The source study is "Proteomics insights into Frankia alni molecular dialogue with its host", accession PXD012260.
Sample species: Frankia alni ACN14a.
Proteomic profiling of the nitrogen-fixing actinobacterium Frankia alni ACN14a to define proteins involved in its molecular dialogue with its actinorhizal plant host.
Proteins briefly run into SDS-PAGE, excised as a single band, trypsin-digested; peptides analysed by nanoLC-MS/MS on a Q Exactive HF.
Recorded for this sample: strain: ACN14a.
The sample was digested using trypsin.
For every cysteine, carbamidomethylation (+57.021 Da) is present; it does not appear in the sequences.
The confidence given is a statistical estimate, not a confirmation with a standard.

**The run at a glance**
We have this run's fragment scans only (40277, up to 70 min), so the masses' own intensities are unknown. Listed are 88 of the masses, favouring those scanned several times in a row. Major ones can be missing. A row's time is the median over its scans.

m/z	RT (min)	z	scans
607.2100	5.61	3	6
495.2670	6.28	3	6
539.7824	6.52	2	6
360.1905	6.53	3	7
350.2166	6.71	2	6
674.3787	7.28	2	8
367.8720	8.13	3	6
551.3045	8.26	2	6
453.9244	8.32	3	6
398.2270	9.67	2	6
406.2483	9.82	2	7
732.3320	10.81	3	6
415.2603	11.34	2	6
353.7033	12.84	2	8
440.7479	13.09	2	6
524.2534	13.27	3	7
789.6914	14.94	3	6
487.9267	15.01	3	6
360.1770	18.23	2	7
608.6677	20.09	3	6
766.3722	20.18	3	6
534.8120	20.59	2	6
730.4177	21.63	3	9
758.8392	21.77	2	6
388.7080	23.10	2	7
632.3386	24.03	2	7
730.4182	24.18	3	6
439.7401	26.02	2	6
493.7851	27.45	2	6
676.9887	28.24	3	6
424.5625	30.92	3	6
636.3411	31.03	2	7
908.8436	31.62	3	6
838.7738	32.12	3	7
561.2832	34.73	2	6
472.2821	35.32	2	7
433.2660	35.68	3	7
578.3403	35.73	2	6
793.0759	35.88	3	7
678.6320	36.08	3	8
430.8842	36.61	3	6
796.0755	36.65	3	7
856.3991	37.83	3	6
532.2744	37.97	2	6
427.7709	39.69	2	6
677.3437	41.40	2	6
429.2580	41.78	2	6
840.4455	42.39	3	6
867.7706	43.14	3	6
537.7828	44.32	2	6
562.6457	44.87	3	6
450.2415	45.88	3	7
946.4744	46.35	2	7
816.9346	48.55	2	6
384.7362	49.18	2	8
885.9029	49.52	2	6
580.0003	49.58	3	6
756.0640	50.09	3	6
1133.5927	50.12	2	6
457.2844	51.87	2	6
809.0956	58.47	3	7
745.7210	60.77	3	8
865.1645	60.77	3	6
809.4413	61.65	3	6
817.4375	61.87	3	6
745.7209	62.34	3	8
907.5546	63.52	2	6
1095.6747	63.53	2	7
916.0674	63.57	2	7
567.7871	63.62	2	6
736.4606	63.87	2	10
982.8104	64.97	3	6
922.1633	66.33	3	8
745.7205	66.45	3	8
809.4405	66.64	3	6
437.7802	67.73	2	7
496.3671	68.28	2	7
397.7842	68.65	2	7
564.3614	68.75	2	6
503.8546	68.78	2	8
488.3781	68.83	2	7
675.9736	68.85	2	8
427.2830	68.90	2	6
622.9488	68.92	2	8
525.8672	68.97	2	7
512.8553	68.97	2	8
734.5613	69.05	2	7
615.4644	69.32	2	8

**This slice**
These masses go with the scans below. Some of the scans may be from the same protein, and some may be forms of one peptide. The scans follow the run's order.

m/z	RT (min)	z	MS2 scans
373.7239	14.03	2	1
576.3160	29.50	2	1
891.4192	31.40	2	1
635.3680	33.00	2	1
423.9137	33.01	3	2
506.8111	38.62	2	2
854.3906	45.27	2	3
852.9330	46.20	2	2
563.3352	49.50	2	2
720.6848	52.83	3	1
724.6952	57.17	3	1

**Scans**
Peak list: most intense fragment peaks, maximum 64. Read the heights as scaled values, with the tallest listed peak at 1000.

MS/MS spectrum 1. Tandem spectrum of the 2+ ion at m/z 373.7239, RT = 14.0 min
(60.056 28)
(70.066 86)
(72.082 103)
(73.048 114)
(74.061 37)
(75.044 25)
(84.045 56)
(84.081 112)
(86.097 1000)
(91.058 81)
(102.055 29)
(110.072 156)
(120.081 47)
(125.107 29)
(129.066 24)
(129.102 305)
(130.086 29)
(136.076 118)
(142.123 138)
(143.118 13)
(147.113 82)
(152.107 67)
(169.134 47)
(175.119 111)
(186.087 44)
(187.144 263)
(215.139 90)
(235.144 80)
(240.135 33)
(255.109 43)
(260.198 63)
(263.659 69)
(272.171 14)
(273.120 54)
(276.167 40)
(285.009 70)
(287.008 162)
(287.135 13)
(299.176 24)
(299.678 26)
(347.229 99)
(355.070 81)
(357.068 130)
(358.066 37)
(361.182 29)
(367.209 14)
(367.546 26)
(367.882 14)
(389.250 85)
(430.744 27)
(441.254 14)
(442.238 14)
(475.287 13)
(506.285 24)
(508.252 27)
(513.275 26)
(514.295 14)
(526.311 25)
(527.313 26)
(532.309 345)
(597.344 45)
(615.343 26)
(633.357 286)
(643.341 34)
Peptide: LTGQSLK (confidence 0.99)
Peak labels: 86.097: Imm-L/I | 532.309: y5 | 129.102: y1-H2O | 633.357: y6 | 187.144: a2 | 84.081: Imm-K-NH3 | 347.229: y3 | 215.139: b2 | 147.113: y1 | 260.198: y2 | 84.045: Imm-Q-NH3 | 273.120: internal GQS | 186.087: internal GQ | 255.109: internal GQS-H2O | 74.061: Imm-T | 130.086: y1-NH3 | 615.343: y6-H2O | 514.295: y5-H2O | 287.135: internal TGQ | 475.287: y4

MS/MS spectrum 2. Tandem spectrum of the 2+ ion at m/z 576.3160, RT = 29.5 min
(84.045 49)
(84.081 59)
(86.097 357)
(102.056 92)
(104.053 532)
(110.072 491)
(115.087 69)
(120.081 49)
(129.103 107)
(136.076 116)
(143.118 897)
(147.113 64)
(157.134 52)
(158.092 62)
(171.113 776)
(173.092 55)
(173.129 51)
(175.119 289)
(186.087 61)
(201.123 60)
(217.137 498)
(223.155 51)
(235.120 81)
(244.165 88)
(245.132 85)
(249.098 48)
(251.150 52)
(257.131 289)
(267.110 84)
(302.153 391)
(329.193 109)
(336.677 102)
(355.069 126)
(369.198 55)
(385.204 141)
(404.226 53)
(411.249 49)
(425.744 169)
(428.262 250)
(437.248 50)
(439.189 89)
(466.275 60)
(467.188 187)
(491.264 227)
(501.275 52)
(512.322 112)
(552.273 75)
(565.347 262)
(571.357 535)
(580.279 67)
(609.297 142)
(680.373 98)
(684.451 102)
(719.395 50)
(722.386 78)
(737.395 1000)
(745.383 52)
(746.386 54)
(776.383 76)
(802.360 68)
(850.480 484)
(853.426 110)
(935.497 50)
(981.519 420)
Peptide: AVMIGDVYRK (confidence 0.99)
Peak labels: 737.395: y6 | 143.118: a2 | 171.113: b2 | 104.053: Imm-M | 217.137: internal MI-CO | 850.480: y7 | 981.519: y8 | 302.153: b3 | 86.097: Imm-L/I | 565.347: y4 | 491.264: y8^2 | 425.744: y7^2 | 136.076: Imm-Y | 129.103: y1-H2O | 680.373: y5 | 245.132: internal MI | 147.113: y1 | 466.275: y3 | 84.081: Imm-K-NH3 | 369.198: y6^2

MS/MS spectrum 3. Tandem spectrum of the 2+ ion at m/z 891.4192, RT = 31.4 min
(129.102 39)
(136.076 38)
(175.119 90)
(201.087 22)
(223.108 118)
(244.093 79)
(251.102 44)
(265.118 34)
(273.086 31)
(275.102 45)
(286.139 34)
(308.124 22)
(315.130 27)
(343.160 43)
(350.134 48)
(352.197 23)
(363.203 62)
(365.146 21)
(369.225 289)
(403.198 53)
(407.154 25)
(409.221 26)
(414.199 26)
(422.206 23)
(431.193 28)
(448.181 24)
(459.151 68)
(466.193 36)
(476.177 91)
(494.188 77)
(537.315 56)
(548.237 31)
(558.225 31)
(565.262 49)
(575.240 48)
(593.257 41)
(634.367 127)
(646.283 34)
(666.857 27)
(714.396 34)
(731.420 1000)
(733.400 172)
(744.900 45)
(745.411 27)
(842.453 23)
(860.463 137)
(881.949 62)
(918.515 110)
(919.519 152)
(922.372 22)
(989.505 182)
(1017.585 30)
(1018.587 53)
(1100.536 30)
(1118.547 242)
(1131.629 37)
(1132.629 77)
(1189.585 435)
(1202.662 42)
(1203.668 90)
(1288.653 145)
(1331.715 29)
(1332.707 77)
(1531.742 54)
Peptide: SYGGEVAEEEPPPAPPR (confidence 0.99)
Peak labels: 731.420: y7 | 1189.585: y11 | 369.225: y3 | 1118.547: y10 | 989.505: y9 | 1288.653: y12 | 860.463: y8 | 634.367: y6 | 223.108: a2 | 476.177: b5-H2O | 175.119: y1 | 244.093: internal GGE | 494.188: b5 | 363.203: internal PPPA | 537.315: y5 | 1531.742: y15 | 565.262: a6 | 575.240: b6-H2O | 251.102: b2 | 343.160: internal GGEV | 593.257: b6 | 136.076: Imm-Y | 466.193: a5 | 714.396: y7-NH3 | 646.283: b7-H2O | 286.139: internal GEV | 1100.536: y10-H2O | 407.154: internal YGGE | 842.453: y8-H2O | 352.197: y3-NH3 | 308.124: b3 | 201.087: internal AE | 922.372: b9 | 365.146: b4

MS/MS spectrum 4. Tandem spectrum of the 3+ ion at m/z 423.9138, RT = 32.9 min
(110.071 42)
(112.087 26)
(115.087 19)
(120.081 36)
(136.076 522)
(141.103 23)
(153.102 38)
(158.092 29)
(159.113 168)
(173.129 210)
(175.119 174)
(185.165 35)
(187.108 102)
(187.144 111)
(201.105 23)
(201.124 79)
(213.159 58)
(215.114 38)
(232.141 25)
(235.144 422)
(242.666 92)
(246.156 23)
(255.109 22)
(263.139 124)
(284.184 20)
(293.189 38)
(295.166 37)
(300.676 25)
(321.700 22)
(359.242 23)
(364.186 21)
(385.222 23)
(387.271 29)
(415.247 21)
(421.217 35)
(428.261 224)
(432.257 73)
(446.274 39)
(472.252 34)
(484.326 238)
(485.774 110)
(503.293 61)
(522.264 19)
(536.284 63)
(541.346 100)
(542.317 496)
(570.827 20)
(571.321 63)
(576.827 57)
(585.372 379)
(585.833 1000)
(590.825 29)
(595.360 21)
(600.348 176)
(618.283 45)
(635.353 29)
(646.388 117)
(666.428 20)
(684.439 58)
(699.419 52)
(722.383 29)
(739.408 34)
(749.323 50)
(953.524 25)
Peptide: VSLDRVPASIGR (confidence 0.99)
Peak labels: 585.833: y11^2 | 542.317: y10^2 | 428.261: y8^2 | 173.129: internal SL-CO | 600.348: y6 | 175.119: y1 | 159.113: a2 | 485.774: y9^2 | 187.108: b2 | 201.124: internal SL | 432.257: y4 | 571.321: b5 | 503.293: y5 | 576.827: y11-H2O^2 | 699.419: y7 | 215.114: y2-NH3 | 472.252: internal SLDR | 158.092: y1-NH3 | 112.087: Imm-R-NH3 | 953.524: y9-NH3 | 232.141: y2 | 300.676: y6^2 | 385.222: internal LDR
Probable second peptide in the scan: YVTPLVR (2+, m/z 424.26): 263.139: b2 | 364.186: b3 | 387.271: y3 | 484.326: y4 | 585.372: y5 | 684.439: y6

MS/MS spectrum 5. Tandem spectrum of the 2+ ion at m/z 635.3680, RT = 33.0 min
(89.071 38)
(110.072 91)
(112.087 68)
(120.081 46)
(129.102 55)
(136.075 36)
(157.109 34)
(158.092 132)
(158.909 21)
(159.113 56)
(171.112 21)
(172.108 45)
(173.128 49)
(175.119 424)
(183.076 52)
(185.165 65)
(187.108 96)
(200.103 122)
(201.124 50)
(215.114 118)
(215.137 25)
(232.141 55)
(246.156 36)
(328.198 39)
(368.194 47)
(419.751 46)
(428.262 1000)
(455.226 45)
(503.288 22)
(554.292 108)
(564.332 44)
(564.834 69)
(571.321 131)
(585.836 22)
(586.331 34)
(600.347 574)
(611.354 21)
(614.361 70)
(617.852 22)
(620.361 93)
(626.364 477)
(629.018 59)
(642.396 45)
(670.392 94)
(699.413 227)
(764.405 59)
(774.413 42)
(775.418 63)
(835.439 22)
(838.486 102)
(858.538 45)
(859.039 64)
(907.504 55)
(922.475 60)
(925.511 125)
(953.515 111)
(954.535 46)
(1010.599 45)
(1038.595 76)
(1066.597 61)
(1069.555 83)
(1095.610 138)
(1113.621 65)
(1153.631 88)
Same neutral mass as scan 4, in a different charge state and at about the same time. The peaks in common include scan 4's b2, b5, y1, y2, y6, y7, y8^2 and y11^2.
Peptide: VSLDRVPASIGR (confidence 0.99)
Peak labels: 428.262: y8^2 | 600.347: y6 | 626.364: precursor-H2O^2 | 175.119: y1 | 699.413: y7 | 1095.610: b11 | 158.092: y1-NH3 | 571.321: b5 | 925.511: b9 | 215.114: y2-NH3 | 953.515: y9-NH3 | 554.292: b5-NH3 | 838.486: b8 | 187.108: b2 | 670.392: b6 | 1153.631: y11-NH3 | 1038.595: b10 | 112.087: Imm-R-NH3 | 1066.597: y10-NH3 | 159.113: a2 | 232.141: y2 | 907.504: b9-H2O | 201.124: internal SL | 173.128: internal SL-CO | 642.396: a6 | 1010.599: a10 | 328.198: y3-NH3 | 157.109: y1-H2O | 585.836: y11^2 | 171.112: internal IG

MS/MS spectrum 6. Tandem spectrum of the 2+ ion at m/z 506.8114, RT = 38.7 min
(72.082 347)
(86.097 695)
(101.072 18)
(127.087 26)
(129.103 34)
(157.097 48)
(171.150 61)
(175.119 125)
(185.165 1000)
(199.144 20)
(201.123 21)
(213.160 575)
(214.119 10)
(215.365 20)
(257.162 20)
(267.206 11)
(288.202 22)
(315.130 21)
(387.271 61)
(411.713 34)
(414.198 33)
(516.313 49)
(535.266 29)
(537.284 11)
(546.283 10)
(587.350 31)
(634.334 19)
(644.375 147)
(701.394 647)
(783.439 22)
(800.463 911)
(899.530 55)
Peptide: IVVGGAEVLR (confidence 0.99)
Peak labels: 185.165: a2 | 800.463: y8 | 86.097: Imm-L/I | 701.394: y7 | 213.160: b2 | 72.082: Imm-V | 644.375: y6 | 175.119: y1 | 171.150: internal VV-CO | 387.271: y3 | 899.530: y9 | 516.313: y4 | 157.097: internal VG | 129.103: internal VG-CO | 587.350: y5 | 783.439: y8-NH3 | 288.202: y2 | 315.130: internal GGAE | 199.144: internal VV | 214.119: internal VGG

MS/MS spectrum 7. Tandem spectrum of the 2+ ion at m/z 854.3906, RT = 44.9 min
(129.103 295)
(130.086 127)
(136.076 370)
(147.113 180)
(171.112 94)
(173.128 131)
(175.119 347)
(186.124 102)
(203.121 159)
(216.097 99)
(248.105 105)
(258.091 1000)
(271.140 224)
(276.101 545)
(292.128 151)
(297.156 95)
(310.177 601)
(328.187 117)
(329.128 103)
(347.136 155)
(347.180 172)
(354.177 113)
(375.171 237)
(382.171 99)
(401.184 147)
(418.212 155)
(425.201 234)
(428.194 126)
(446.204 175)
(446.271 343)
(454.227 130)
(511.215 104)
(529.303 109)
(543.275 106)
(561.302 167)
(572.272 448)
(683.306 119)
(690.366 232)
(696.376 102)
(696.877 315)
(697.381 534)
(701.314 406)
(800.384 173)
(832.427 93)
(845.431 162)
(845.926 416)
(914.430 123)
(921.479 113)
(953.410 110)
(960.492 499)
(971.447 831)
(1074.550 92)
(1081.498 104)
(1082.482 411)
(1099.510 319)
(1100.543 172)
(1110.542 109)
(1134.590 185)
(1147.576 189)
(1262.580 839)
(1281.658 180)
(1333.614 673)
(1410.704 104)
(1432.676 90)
Peptide: GSMVAYQGNVEFDYK (confidence 0.99)
Peak labels: 258.091: b3-H2O | 1262.580: y10 | 971.447: y8 | 1333.614: y11 | 310.177: y2 | 276.101: b3 | 572.272: y4 | 1082.482: y9-NH3 | 701.314: y5 | 136.076: Imm-Y | 1099.510: y9 | 129.103: y1-H2O | 375.171: b4 | 425.201: y3 | 271.140: internal GNV | 147.113: y1 | 446.204: b5 | 800.384: y6 | 418.212: a5 | 292.128: internal YQ | 130.086: y1-NH3 | 428.194: b5-H2O | 914.430: y7 | 683.306: y5-H2O | 248.105: a3 | 1081.498: y9-H2O | 171.112: internal VA | 1432.676: y12

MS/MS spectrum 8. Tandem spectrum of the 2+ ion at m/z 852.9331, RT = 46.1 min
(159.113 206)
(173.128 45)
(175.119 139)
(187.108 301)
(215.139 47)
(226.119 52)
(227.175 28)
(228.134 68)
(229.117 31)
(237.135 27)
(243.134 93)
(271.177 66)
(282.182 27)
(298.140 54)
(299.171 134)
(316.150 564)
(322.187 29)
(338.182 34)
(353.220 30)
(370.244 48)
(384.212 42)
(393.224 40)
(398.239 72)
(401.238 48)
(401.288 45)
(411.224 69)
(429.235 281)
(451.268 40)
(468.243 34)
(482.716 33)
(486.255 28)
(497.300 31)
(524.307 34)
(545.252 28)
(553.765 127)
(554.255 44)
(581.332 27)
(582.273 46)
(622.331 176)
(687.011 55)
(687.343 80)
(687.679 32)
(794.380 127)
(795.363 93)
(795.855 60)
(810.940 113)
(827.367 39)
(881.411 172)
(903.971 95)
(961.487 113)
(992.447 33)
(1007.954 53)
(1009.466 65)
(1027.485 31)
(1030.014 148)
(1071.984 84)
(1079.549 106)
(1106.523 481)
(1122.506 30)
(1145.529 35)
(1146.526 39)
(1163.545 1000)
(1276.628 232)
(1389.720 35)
Peptide: SVELLGPQSGDTQAFR (confidence 0.99)
Peak labels: 1163.545: y11 | 316.150: b3 | 1106.523: y10 | 187.108: b2 | 429.235: b4 | 1276.628: y12 | 159.113: a2 | 622.331: y5 | 881.411: y8 | 175.119: y1 | 794.380: y7 | 553.765: y10^2 | 243.134: internal EL | 411.224: b4-H2O | 1009.466: y9 | 298.140: b3-H2O | 226.119: internal PQ | 401.238: a4 | 215.139: internal EL-CO | 582.273: y11^2 | 393.224: y3 | 1146.526: y11-NH3 | 1145.529: y11-H2O | 1389.720: y13 | 524.307: b5-H2O | 992.447: y9-NH3 | 229.117: internal VE | 322.187: y2 | 545.252: y10-NH3^2 | 227.175: internal LL | 581.332: b6-H2O

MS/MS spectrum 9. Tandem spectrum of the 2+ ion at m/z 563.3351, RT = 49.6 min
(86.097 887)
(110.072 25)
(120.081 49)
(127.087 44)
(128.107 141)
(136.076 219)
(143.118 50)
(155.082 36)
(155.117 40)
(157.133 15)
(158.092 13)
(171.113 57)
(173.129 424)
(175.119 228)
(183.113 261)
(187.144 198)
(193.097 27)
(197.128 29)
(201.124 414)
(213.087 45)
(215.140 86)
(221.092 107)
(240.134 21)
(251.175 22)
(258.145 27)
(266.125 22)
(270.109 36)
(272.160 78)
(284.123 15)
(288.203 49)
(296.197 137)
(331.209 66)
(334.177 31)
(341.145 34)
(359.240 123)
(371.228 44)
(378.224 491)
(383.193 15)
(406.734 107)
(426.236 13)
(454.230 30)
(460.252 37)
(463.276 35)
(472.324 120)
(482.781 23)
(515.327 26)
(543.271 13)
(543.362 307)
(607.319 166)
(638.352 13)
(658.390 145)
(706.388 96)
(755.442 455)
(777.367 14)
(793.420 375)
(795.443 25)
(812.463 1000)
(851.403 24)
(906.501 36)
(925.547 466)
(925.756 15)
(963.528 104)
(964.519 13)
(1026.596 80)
Peptide: VTLGPDALALR (confidence 0.99)
Peak labels: 812.463: y8 | 86.097: Imm-L/I | 378.224: y7^2 | 925.547: y9 | 755.442: y7 | 173.129: a2 | 201.124: b2 | 543.362: y5 | 183.113: b2-H2O | 175.119: y1 | 187.144: internal TL-CO | 658.390: y6 | 296.197: b3-H2O | 359.240: y3 | 472.324: y4 | 406.734: y8^2 | 215.140: internal TL | 1026.596: y10 | 272.160: internal TLG | 171.113: internal LG | 143.118: internal LG-CO | 288.203: y2 | 213.087: internal PD | 127.087: internal GP-CO | 371.228: b4 | 155.082: internal GP | 270.109: internal GPD | 463.276: y9^2 | 341.145: internal GPDA | 197.128: internal TL-H2O | 795.443: y8-NH3 | 284.123: internal PDA | 383.193: internal LGPD | 158.092: y1-NH3
Probable second peptide in the scan: YGISVFEGVR (2+, m/z 563.80): 221.092: b2 | 331.209: y3 | 334.177: b3 | 460.252: y4 | 607.319: y5 | 706.388: y6 | 793.420: y7 | 906.501: y8 | 963.528: y9

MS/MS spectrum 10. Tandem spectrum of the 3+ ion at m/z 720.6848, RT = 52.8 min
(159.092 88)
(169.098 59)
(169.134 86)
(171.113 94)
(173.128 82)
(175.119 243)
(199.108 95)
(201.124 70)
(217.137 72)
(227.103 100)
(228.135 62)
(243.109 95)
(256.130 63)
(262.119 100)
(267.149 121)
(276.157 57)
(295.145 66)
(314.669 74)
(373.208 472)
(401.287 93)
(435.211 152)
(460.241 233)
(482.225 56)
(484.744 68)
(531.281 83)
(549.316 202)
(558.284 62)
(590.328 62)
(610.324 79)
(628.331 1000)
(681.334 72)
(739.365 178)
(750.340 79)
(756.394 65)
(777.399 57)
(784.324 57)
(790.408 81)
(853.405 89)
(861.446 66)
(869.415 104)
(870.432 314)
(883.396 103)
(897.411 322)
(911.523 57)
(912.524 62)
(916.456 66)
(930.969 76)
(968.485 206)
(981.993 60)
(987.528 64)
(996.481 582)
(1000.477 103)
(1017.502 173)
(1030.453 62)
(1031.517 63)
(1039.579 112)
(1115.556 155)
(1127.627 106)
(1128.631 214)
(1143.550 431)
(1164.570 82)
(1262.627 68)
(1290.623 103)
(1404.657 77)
Peptide: LSDDRYFVFFNQPASPEK (confidence 0.99)
Peak labels: 628.331: y6 | 996.481: b8 | 373.208: y3 | 1143.550: b9 | 897.411: b7 | 870.432: y8 | 460.241: y4 | 968.485: a8 | 739.365: y7-NH3 | 1017.502: y9 | 1115.556: a9 | 267.149: internal FF-CO | 869.415: a7 | 1290.623: b10 | 1000.477: y9-NH3 | 262.119: internal FN | 227.103: internal PE | 243.109: internal NQ | 199.108: internal PE-CO | 853.405: y8-NH3 | 531.281: y5 | 173.128: a2 | 1164.570: y10 | 610.324: y6-H2O | 750.340: b6 | 1404.657: b11 | 314.669: y6^2 | 201.124: b2 | 1262.627: a10 | 295.145: internal FF | 756.394: y7 | 256.130: internal PAS | 169.098: internal PA | 276.157: y2 | 482.225: internal PASPE

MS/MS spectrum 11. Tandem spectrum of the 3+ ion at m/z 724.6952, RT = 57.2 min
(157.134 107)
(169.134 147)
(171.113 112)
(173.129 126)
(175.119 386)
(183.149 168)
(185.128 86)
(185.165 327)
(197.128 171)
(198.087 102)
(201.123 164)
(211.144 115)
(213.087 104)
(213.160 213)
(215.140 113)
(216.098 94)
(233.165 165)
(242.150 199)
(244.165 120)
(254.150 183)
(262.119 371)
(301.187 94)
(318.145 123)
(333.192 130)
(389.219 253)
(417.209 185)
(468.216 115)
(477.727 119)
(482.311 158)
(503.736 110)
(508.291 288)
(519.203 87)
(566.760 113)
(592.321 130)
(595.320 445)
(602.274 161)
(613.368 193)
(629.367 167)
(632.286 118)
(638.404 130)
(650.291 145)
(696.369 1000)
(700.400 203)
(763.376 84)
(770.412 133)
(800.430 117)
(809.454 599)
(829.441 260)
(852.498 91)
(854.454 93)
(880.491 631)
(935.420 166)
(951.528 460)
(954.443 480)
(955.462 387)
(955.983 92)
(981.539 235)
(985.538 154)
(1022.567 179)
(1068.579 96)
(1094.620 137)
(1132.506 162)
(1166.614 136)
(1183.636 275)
Peptide: LSFCAALDGAGSAAAITSGYLR (confidence 0.99)
Peak labels: 696.369: y6 | 880.491: y8 | 809.454: y7 | 951.528: y9 | 595.320: y5 | 175.119: y1 | 508.291: y4 | 1022.567: y10 | 935.420: b9 | 201.123: b2 | 1132.506: b12-H2O | 650.291: b6 | 1166.614: y12 | 173.129: a2 | 632.286: b6-H2O | 198.087: internal AGS-H2O | 216.098: internal AGS | 763.376: b7

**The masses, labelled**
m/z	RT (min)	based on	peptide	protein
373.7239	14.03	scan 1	LTGQSLK	Tellurium resistance protein (Q0RHB2)
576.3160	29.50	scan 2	AVMIGDVYRK	Tellurium resistance protein (Q0RHB2)
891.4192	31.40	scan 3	SYGGEVAEEEPPPAPPR	Tellurium resistance protein (Q0RHB2)
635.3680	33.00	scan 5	VSLDRVPASIGR	Tellurium resistance protein (Q0RHB2)
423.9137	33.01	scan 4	VSLDRVPASIGR	Tellurium resistance protein (Q0RHB2)
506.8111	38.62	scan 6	IVVGGAEVLR	Tellurium resistance protein (Q0RHB2)
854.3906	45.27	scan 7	GSMVAYQGNVEFDYK	Tellurium resistance protein (Q0RHB2)
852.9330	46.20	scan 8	SVELLGPQSGDTQAFR	Tellurium resistance protein (Q0RHB2)
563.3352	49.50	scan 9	VTLGPDALALR	Tellurium resistance protein (Q0RHB2)
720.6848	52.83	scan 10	LSDDRYFVFFNQPASPEK	Tellurium resistance protein (Q0RHB2)
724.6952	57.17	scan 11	LSFCAALDGAGSAAAITSGYLR	Tellurium resistance protein (Q0RHB2)

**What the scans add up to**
- Scans 1, 2, 3, 4, 5, 6, 7, 8, 9, 10 and 11: 10 peptides of Tellurium resistance protein (FRAAL4477, Q0RHB2). These scans cover residues 47-124, 137-146, 168-184, 276-301 and 313-319 of its 463 residues.